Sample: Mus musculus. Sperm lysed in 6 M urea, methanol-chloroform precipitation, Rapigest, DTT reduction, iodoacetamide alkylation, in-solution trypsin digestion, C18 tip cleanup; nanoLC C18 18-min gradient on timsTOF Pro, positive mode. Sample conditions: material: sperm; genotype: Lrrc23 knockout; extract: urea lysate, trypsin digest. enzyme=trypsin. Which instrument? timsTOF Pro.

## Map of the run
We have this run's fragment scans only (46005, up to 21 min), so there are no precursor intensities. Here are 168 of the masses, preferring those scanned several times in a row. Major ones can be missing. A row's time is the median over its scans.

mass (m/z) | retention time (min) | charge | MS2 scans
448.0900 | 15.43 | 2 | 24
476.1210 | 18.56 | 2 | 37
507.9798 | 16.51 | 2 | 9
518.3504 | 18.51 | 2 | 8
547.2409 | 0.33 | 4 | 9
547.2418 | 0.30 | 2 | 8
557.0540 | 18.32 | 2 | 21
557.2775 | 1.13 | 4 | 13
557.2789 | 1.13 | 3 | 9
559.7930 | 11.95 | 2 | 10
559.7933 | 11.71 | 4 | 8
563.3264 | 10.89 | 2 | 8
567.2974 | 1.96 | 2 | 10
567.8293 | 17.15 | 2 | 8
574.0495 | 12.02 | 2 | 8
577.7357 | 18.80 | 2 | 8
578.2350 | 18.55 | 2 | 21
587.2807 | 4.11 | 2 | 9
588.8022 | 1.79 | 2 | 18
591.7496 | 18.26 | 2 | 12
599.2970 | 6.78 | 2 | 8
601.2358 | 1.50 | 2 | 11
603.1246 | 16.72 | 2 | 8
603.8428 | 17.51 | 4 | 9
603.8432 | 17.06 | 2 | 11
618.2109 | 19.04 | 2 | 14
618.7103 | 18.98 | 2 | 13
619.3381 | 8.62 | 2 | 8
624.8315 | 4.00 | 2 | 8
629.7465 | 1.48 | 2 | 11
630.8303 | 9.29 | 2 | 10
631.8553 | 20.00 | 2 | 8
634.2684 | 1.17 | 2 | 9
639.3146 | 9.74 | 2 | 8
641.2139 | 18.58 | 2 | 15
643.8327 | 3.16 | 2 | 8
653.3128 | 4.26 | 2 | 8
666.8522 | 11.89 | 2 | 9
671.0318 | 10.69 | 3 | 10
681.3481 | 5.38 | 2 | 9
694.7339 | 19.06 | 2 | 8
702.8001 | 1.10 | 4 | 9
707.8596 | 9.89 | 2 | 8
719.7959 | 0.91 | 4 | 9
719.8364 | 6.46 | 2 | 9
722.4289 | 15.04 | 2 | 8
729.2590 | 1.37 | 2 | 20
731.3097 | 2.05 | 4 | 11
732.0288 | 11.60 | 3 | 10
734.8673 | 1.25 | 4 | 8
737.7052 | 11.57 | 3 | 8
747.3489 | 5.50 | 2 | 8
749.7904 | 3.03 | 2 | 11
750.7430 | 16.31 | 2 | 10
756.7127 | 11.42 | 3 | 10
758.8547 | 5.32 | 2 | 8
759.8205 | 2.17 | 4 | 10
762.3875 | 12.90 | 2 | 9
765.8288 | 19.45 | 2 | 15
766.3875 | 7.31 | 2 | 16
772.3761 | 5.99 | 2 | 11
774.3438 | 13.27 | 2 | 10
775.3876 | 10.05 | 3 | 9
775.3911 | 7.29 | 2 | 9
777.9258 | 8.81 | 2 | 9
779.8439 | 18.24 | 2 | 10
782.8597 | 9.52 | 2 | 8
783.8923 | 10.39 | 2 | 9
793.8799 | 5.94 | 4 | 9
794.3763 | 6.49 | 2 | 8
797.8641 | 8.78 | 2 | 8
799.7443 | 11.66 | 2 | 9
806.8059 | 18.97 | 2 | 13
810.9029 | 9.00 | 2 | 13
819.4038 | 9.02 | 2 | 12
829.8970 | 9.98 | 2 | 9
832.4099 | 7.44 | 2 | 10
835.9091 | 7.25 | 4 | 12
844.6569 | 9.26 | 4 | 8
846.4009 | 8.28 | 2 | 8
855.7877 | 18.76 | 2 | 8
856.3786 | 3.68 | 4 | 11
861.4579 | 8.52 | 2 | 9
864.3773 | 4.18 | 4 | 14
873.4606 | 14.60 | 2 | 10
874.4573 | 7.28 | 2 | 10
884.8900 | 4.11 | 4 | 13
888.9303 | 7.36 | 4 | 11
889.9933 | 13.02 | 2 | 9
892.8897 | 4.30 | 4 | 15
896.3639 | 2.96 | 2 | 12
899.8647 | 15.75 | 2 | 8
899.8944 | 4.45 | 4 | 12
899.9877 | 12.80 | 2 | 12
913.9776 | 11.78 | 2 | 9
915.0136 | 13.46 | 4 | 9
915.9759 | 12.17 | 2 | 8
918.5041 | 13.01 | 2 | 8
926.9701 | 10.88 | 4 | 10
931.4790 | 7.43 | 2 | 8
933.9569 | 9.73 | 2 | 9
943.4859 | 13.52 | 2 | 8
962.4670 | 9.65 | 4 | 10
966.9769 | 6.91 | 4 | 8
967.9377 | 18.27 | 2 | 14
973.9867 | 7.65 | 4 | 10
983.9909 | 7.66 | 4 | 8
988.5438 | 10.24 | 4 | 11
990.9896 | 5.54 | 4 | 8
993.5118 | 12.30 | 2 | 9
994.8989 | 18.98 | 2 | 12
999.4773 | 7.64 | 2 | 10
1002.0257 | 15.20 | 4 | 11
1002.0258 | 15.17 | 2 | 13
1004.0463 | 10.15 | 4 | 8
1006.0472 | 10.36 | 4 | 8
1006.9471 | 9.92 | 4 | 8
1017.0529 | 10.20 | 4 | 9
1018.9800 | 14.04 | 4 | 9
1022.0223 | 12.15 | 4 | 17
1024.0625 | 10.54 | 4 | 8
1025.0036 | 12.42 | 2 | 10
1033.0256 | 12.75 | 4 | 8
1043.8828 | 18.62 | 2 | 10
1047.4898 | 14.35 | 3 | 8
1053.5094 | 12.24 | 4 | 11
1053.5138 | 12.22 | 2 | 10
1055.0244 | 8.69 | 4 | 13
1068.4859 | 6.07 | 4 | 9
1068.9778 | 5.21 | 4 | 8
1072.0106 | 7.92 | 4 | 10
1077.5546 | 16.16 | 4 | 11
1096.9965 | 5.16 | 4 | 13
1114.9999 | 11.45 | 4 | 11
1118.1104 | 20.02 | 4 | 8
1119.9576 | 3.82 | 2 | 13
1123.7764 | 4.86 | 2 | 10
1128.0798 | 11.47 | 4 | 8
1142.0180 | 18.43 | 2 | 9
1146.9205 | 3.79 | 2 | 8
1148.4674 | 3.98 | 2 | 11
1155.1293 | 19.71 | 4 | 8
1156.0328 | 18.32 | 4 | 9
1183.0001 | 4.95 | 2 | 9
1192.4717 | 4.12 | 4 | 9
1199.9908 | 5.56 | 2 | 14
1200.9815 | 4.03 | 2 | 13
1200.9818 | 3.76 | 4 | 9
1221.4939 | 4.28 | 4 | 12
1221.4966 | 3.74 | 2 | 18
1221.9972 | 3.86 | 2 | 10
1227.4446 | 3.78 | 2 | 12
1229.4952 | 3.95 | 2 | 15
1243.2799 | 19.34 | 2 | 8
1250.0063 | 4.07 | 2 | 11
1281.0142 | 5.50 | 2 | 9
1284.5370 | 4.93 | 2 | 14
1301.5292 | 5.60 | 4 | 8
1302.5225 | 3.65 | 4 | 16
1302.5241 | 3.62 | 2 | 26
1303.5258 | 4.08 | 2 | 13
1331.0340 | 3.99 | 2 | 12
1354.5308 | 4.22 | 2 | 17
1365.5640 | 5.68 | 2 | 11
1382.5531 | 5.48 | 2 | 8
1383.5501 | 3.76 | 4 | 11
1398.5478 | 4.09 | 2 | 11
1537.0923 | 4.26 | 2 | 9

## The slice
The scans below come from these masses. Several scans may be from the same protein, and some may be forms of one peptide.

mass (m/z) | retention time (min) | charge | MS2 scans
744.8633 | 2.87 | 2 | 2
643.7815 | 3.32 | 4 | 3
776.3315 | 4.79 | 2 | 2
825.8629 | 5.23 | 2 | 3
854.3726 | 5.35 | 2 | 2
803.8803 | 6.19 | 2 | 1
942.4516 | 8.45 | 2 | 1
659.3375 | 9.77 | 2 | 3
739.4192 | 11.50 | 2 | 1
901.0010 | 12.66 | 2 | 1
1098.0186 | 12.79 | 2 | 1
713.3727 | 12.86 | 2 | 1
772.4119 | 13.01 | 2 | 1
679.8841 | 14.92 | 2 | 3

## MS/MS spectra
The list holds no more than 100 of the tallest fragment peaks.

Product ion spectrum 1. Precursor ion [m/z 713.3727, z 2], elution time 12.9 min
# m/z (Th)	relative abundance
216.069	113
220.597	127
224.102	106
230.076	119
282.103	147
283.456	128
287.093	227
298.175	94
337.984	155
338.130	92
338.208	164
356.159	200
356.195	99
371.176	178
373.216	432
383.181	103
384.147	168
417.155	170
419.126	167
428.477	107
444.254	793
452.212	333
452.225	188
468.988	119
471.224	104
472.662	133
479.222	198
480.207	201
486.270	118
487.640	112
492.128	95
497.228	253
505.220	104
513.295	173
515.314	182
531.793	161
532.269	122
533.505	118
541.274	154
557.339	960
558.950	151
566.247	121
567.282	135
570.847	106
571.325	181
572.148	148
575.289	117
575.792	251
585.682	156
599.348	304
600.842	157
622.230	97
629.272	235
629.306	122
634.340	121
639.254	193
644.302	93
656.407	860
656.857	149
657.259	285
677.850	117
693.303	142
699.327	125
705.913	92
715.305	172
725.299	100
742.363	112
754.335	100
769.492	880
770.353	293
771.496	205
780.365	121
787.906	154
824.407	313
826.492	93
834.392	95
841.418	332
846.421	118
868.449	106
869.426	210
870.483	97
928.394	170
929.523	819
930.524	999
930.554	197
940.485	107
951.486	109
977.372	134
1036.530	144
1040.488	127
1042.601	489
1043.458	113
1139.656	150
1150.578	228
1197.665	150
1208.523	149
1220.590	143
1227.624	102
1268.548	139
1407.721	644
Match: (+57.02)-GDGPIC(+57.02)LVLAPTR
Certainty: likely
From: Probable ATP-dependent RNA helicase DDX5 (Ddx5, Q61656) (or a close relative), if the peptide is right
Assignments: 557.339 y5, 769.492 y7, 656.407 y6, 929.523 y8, 444.254 y4, 1042.601 y9, 373.216 y3, 841.418 a8, 770.353 b7, 657.259 b6, 497.228 b5, 629.272 a6, 1150.578 b11, 287.093 b3, 869.426 b8, 479.222 b5-H2O, 639.254 b6-H2O, 371.176 int. PIC(+57.02), 513.295 y9-NH3++, 384.147 b4, 1139.656 y10, 230.076 b2, 486.270 int. IC(+57.02)LV, 356.195 y3-NH3

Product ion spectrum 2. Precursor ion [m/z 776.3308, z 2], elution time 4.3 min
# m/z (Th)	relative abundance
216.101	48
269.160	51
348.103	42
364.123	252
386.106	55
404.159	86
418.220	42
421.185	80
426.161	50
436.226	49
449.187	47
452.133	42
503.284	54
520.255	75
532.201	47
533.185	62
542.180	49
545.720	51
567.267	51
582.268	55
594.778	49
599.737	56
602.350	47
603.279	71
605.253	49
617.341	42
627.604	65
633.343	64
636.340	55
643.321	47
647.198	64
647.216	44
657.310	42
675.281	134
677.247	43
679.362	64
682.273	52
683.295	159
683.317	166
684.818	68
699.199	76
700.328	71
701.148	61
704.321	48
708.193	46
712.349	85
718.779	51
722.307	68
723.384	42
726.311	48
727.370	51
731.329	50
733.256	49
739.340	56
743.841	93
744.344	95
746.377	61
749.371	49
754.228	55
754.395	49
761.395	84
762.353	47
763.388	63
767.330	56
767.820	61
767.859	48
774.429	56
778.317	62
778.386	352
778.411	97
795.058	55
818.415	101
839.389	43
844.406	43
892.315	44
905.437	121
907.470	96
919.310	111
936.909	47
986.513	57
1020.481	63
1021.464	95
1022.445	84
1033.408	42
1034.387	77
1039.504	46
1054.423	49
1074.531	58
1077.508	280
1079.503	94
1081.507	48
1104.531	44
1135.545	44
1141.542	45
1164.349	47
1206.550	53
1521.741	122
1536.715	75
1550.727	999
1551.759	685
Match: DAC(+57.02)QGDSGGALVC(+57.02)NK
Certainty: near certain
From: Serine protease 52 (Prss52, Q9D9M0)
Assignments: 1077.508 y11, 683.295 y13++, 905.437 y9, 919.310 b10, 818.415 y8, 404.159 y3-NH3, 761.395 y7, 421.185 y3, 520.255 y4, 603.279 y12++, 633.343 y5, 1020.481 y10, 767.820 precursor-NH3++, 767.330 precursor-H2O++, 594.778 y12-NH3++, 647.216 b6

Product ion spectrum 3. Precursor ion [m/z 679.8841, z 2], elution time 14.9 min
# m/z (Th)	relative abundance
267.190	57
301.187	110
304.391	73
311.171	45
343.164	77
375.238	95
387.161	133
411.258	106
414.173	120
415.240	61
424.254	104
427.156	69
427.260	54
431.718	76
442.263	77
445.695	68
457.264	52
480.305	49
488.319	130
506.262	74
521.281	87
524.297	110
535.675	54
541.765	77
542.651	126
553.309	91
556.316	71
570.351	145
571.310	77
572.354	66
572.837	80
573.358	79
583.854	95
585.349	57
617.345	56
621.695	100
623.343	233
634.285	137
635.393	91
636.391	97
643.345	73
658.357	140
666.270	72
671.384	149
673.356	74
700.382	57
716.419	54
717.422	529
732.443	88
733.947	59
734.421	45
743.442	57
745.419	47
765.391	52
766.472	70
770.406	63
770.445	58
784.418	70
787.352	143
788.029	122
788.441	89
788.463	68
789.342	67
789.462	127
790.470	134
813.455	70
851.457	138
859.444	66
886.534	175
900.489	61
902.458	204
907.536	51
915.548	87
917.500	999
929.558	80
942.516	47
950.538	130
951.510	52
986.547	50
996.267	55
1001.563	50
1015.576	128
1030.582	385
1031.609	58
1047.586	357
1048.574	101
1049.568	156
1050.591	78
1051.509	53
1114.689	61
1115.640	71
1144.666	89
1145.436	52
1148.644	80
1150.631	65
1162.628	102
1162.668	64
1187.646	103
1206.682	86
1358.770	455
Match: LPTPVTDFILSR
Certainty: very likely
From: Short-chain dehydrogenase/reductase family 9C member 7 (Sdr9c7, Q8K3P0)
Assignments: 1358.770 precursor, 1047.586 y9, 623.343 y11++, 671.384 precursor-NH3++, 851.457 y7, 488.319 y4, 950.538 y8, 524.297 y9++, 375.238 y3, 635.393 y5, 1148.644 y10

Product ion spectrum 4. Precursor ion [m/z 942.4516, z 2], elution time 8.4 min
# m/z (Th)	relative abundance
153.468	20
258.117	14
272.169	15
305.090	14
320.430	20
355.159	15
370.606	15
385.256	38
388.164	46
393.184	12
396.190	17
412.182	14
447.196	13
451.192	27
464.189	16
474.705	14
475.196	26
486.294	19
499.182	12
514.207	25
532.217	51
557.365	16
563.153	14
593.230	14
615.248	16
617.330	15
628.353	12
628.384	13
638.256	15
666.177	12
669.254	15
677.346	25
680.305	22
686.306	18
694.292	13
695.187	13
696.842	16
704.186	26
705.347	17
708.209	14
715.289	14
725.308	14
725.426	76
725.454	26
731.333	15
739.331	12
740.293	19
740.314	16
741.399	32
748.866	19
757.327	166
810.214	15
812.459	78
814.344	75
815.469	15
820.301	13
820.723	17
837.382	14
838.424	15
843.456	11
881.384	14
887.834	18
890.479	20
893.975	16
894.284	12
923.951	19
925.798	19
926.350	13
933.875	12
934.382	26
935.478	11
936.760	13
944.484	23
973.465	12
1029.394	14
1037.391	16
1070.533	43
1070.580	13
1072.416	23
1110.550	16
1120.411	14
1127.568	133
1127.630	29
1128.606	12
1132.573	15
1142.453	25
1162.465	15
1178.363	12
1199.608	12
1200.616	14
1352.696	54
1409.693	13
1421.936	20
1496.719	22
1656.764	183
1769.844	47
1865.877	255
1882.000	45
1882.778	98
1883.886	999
Match: (+57.02)-GLC(+57.02)SGPGAGEESPAATLPR
Certainty: very likely
From: Membrane-associated progesterone receptor component 2 (Pgrmc2, Q80UU9)
Assignments: 1883.886 precursor, 1656.764 y17, 757.327 b8, 1127.568 y11, 812.459 y8, 725.426 y7, 814.344 b9, 1352.696 y14, 532.217 b5, 1769.844 y18, 388.164 b3, 1070.533 y10, 385.256 y3, 475.196 b4, 514.207 b5-H2O, 1072.416 b11, 1496.719 y16, 748.866 y16++, 486.294 y4, 705.347 y15++, 696.842 y15-NH3++, 1110.550 y11-NH3, 272.169 y2, 305.090 int. C(+57.02)SG, 412.182 int. PGAGE, 1409.693 y15, 628.384 y6, 739.331 b8-H2O

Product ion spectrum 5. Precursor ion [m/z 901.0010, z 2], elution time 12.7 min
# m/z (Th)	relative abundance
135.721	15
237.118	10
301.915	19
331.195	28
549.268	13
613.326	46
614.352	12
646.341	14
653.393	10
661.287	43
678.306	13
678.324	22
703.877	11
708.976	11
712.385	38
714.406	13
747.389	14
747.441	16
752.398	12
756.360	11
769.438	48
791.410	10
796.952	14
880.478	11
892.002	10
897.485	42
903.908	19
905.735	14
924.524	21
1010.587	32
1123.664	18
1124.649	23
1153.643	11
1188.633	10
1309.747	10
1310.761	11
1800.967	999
Match: TYLNWLLQRPGQSPK
Certainty: very likely
From: Igk protein (Igk, Q58EU8)
Assignments: 1800.967 precursor, 769.438 y7, 613.326 y6, 661.287 b5-NH3, 897.485 y8, 712.385 y12++, 1010.587 y9, 331.195 y3, 678.324 b5, 1123.664 y10, 752.398 y7-NH3, 703.877 y12-NH3++, 1310.761 y11 isotope, 880.478 y8-NH3, 1309.747 y11, 791.410 b6, 1188.633 b9, 892.002 precursor-H2O++

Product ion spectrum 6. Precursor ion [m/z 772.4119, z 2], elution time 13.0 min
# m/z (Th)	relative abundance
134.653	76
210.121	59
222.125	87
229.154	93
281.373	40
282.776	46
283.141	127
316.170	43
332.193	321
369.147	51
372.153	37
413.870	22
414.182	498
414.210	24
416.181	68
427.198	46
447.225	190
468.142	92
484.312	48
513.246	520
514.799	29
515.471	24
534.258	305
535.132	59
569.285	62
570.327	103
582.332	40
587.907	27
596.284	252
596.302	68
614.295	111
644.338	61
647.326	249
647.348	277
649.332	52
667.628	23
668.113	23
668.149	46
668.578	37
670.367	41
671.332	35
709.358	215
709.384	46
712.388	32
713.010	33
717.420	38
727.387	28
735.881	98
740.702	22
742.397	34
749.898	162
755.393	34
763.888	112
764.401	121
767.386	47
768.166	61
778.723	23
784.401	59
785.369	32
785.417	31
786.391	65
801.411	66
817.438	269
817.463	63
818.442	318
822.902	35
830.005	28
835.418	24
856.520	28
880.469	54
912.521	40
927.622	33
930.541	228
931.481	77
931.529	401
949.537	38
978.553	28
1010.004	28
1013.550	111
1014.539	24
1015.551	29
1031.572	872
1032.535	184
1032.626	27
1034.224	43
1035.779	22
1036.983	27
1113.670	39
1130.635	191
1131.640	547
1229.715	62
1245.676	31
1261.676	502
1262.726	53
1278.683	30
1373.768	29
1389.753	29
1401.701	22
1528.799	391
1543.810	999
Match: no confident match

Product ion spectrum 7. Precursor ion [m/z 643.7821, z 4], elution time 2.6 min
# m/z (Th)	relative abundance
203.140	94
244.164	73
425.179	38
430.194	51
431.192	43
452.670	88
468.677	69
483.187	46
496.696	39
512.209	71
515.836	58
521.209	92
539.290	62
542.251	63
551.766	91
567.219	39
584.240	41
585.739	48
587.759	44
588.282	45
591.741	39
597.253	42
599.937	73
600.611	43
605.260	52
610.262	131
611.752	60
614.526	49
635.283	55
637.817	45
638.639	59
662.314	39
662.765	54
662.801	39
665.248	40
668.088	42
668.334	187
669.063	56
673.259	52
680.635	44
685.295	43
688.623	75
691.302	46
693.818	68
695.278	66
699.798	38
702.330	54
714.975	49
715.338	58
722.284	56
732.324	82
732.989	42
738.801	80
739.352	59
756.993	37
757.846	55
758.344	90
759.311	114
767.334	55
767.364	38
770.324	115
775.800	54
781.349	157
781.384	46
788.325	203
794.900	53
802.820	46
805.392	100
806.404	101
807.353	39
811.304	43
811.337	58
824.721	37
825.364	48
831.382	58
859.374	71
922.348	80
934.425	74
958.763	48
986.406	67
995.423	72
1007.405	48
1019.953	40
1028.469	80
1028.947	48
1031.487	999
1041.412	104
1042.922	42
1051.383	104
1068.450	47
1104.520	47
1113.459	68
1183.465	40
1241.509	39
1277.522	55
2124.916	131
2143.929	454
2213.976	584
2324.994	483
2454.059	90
Match: TEQASEEHEQETAAPEHEGTHPK
Certainty: near certain
From: A-kinase anchor protein 12 (Akap12, Q9WTQ5)
Assignments: 1031.487 y9, 2213.976 y20, 2324.994 y21-NH3, 668.334 y6, 781.349 y21+++, 2124.916 y19-H2O, 1041.412 b9, 805.392 y7, 521.209 b9++, 551.766 y10++, 758.344 y14-NH3++ isotope, 2454.059 y22-NH3, 1028.469 y18++, 934.425 y8, 244.164 y2, 599.937 y16+++, 512.209 b9-H2O++, 693.818 y13-NH3++, 539.290 y5, 811.337 b15-NH3++, 757.846 y14-NH3++, 702.330 y13++, 430.194 b4, 714.975 y19+++, 637.817 y12++, 1019.953 y18-NH3++, 425.179 int. HEGT

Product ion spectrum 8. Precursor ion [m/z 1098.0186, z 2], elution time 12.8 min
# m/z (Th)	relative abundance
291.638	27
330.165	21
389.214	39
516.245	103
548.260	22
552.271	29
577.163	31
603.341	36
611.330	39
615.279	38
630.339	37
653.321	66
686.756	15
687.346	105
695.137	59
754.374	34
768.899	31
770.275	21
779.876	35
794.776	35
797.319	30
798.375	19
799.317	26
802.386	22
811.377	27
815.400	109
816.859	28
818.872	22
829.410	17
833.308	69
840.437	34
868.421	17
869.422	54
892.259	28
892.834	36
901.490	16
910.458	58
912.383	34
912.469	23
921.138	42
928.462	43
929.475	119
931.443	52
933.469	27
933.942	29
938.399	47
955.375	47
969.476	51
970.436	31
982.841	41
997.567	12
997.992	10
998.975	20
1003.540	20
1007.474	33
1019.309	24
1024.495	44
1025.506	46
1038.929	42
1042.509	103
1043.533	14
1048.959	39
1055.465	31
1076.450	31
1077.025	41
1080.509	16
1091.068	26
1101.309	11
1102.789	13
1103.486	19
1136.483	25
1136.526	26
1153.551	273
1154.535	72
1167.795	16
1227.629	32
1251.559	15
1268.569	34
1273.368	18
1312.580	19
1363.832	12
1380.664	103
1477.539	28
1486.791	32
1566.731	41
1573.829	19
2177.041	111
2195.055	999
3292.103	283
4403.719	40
Match: SLEWIGEINPSTGGTTYNQK
Certainty: very likely
From: Immunoglobulin heavy variable V1-42 (Ighv1-42, A0A0A6YY38)
Assignments: 2195.055 precursor, 1153.551 y11, 815.400 b7, 1380.664 y13, 516.245 b4, 1042.509 b9, 653.321 y5, 910.458 b8-H2O, 969.476 y9, 1025.506 b9-NH3, 1024.495 b9-H2O, 928.462 b8, 1566.731 y15, 611.330 b5-H2O, 389.214 y3, 754.374 y6, 552.271 y4, 933.469 y17++, 1136.526 y11-NH3, 330.165 b3, 868.421 y8, 997.992 y18++

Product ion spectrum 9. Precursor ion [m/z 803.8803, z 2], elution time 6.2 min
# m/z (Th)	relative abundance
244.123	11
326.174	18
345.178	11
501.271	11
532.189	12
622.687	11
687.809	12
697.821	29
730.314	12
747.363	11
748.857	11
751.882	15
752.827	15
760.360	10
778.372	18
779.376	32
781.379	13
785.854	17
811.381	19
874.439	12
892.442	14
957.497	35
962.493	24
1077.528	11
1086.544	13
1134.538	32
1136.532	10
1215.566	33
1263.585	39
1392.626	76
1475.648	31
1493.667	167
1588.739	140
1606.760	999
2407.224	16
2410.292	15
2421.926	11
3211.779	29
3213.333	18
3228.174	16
Match: LTEEGDALKEEMNK
Certainty: near certain
From: A-kinase anchor protein 12 (Akap12, Q9WTQ5)
Assignments: 1606.760 precursor, 1493.667 y13, 1392.626 y12, 1263.585 y11, 957.497 b9, 1215.566 b11, 1134.538 y10, 1475.648 y13-H2O, 962.493 y8, 811.381 b8-H2O, 778.372 y6, 326.174 b3-H2O, 1086.544 b10, 687.809 y12-H2O++, 874.439 y7-NH3, 1077.528 y9, 760.360 y6-H2O

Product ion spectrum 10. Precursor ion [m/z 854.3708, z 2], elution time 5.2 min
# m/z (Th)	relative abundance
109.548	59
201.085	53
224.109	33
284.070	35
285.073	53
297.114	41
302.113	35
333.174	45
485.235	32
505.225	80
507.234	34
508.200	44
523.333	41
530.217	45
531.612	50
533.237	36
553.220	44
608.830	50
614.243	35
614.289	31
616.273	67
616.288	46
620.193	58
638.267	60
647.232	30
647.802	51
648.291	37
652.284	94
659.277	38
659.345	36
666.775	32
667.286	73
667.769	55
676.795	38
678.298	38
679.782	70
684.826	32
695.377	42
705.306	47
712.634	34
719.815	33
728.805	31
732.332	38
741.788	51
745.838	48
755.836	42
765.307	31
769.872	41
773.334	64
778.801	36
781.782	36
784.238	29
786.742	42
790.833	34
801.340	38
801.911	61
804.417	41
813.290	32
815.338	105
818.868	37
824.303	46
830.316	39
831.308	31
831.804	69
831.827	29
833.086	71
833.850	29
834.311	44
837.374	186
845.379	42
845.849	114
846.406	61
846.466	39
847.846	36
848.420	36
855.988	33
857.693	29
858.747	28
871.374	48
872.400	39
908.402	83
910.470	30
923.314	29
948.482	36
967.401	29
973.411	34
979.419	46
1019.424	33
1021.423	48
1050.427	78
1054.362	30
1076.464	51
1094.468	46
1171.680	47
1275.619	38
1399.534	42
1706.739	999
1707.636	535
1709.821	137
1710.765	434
Match: AEVGQEGEAGQFD(+57.02)GEK
Certainty: toss-up
Other contenders: AEVGQEGEAGQFDGE(+57.02)K, long shot
From: A-kinase anchor protein 12 (Akap12, Q9WTQ5), if the peptide is right
Assignments (top candidate): 837.374 y7, 845.849 precursor-NH3++, 652.284 y5, 908.402 y8, 505.225 y4, 667.286 y12-H2O++, 667.769 y12-NH3++, 201.085 b2, 1076.464 y10-H2O, 871.374 b9, 745.838 y14-NH3++, 1094.468 y10, 333.174 y3, 845.379 precursor-H2O++, 818.868 y15++, 1019.424 y9-H2O, 485.235 b5, 614.289 b6

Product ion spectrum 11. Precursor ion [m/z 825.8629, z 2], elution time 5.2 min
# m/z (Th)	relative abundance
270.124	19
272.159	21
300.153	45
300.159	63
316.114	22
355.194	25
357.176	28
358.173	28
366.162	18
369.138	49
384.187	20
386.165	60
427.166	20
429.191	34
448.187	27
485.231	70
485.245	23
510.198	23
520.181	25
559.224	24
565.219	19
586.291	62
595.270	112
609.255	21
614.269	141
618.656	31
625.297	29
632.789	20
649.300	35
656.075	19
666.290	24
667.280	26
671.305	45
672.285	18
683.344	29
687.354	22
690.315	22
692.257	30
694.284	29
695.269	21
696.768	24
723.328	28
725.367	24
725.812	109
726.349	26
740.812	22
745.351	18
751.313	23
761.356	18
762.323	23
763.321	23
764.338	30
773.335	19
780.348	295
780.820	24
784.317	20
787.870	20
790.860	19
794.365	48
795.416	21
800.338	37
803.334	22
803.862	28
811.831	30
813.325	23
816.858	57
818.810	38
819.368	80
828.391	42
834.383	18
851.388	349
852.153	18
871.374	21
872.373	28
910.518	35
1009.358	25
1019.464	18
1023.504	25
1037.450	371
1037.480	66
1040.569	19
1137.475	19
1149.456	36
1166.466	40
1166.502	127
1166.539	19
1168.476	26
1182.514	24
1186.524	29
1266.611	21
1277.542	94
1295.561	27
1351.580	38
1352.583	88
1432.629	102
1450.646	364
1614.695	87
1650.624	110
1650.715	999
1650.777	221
Match: AEVGQEGEAGQFDGEK
Certainty: near certain
From: A-kinase anchor protein 12 (Akap12, Q9WTQ5)
Assignments: 1650.715 precursor, 1037.450 y10, 1450.646 y14, 851.388 y8, 780.348 y7, 614.269 b6, 1166.502 y11, 595.270 y5, 725.812 y14++, 1432.629 y14-H2O, 1277.542 y12-NH3, 485.231 b5, 386.165 int. EAGQ, 816.858 precursor-H2O++, 671.305 b7, 300.153 b3, 1351.580 y13, 800.338 b8, 1149.456 y11-NH3, 723.328 y6, 357.176 b4, 667.280 y13-H2O++, 763.321 y7-NH3, 316.114 int. EGE, 272.159 a3, 871.374 b9

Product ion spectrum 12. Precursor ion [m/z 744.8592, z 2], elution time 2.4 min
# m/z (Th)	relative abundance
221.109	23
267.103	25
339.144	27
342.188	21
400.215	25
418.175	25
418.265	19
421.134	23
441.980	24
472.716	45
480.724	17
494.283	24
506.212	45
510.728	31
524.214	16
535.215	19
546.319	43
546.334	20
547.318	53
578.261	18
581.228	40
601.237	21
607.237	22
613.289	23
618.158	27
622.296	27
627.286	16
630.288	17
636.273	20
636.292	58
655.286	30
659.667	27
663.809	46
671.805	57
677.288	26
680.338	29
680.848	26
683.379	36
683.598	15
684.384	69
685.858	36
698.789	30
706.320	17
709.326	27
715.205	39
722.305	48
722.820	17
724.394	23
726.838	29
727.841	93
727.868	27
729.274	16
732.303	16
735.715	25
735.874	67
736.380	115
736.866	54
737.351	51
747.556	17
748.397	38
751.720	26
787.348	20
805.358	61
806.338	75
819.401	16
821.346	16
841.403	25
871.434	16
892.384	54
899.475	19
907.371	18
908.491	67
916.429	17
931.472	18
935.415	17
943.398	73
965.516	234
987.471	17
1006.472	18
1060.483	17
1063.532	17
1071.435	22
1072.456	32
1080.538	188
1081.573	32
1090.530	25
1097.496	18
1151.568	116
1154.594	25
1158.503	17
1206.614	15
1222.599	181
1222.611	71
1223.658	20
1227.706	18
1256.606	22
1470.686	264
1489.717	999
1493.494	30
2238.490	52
Match: EHAADGPQHQSLAK
Certainty: near certain
From: A-kinase anchor protein 12 (Akap12, Q9WTQ5)
Assignments: 965.516 y9, 1080.538 y10, 1151.568 y11, 806.338 b8, 943.398 b9, 1222.611 y12, 908.491 y8, 636.292 b12++, 671.805 b13++, 546.319 y5, 581.228 b6, 683.379 y6, 680.338 y13++, 267.103 b2, 400.215 int. QSLA, 418.265 y4, 578.261 int. PQHQS, 1158.503 b11, 627.286 b12-H2O++, 524.214 b5

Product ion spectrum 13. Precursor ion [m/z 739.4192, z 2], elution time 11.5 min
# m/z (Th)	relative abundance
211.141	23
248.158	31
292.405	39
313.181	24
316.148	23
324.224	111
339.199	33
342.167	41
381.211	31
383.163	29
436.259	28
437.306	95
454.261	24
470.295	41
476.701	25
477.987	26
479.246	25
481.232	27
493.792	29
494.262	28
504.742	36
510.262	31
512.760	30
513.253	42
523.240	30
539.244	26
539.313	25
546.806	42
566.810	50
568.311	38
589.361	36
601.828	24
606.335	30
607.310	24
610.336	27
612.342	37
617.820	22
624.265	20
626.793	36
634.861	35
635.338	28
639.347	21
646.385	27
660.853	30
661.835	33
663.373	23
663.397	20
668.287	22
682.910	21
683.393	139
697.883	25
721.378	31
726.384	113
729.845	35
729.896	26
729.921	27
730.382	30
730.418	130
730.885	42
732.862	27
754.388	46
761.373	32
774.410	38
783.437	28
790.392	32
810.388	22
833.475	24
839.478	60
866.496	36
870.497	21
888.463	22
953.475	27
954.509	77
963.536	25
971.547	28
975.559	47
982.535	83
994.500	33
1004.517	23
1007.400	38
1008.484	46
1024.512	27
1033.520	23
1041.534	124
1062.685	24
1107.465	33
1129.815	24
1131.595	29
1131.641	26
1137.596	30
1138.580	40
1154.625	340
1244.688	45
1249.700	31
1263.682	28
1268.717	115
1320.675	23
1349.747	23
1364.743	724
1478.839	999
Match: IPLLSDLNHQISK
Certainty: near certain
From: Peroxiredoxin-4 (Prdx4, O08807)
Assignments: 1364.743 y12, 1154.625 y10, 730.418 precursor-H2O++, 1041.534 y9, 726.384 y6, 324.224 b3, 437.306 b4, 954.509 y8, 839.478 y7, 1244.688 b11, 612.342 y5, 866.496 b8, 1249.700 y11-H2O, 512.760 y9-NH3++, 1137.596 y10-NH3, 1131.595 b10, 1024.512 y9-NH3, 211.141 b2, 316.148 int. LSD

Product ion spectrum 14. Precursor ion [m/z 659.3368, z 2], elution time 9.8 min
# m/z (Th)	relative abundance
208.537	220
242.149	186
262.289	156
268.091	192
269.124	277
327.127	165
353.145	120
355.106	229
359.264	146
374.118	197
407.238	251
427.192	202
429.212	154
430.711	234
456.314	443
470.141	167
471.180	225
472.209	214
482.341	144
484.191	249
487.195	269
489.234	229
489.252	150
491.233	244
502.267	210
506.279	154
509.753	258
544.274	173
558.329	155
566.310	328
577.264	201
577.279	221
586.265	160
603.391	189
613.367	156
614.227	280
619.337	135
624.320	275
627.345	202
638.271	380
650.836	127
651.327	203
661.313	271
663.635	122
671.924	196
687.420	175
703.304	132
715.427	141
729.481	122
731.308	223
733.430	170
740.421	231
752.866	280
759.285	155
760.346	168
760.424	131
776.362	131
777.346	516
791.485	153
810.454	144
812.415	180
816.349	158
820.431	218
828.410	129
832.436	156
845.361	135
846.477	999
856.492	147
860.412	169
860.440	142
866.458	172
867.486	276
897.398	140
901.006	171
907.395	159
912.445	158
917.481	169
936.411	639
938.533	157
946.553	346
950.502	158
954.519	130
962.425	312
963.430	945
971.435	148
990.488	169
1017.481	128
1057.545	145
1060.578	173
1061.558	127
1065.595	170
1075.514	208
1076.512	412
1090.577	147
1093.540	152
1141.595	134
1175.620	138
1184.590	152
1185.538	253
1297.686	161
Match: (+57.02)-SNNVNEFPVLK
Certainty: toss-up
From: Exportin-2 (Cse1l, Q9ERK4), if the peptide is right
Assignments: 846.477 y7, 456.314 y4, 472.209 b4, 603.391 y5, 586.265 b5, 359.264 y3, 650.836 precursor-NH3++

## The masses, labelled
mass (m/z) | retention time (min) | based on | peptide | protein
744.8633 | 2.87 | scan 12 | EHAADGPQHQSLAK | Akap12
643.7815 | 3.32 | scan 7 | TEQASEEHEQETAAPEHEGTHPK | Akap12
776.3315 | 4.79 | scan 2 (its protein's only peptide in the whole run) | DAC(+57.02)QGDSGGALVC(+57.02)NK | Prss52 (rests on one peptide)
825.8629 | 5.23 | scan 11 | AEVGQEGEAGQFDGEK | Akap12
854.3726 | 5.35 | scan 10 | AEVGQEGEAGQFD(+57.02)GEK (uncertain) | Akap12, if the peptide is right
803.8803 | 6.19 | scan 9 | LTEEGDALKEEMNK | Akap12
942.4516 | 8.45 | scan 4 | (+57.02)-GLC(+57.02)SGPGAGEESPAATLPR | Pgrmc2
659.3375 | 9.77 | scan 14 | (+57.02)-SNNVNEFPVLK (only a guess) | Cse1l, if the peptide is right
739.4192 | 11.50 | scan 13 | IPLLSDLNHQISK | Prdx4
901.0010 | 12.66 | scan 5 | TYLNWLLQRPGQSPK | Igk
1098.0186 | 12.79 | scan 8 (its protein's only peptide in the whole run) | SLEWIGEINPSTGGTTYNQK | Ighv1-42 (rests on one peptide)
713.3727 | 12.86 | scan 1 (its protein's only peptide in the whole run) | (+57.02)-GDGPIC(+57.02)LVLAPTR (uncertain) | Ddx5 (or a close relative), if the peptide is right (rests on one peptide)
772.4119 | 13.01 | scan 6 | not assigned | -
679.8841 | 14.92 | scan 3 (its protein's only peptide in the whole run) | LPTPVTDFILSR | Sdr9c7 (rests on one peptide)

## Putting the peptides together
- Scans 7, 9, 11 and 12: 4 peptides of A-kinase anchor protein 12 (Akap12, Q9WTQ5). These scans cover residues 1227-1242, 1311-1333, 1619-1632 and 1653-1666 of its 1684 residues. Scan 10 may belong here too.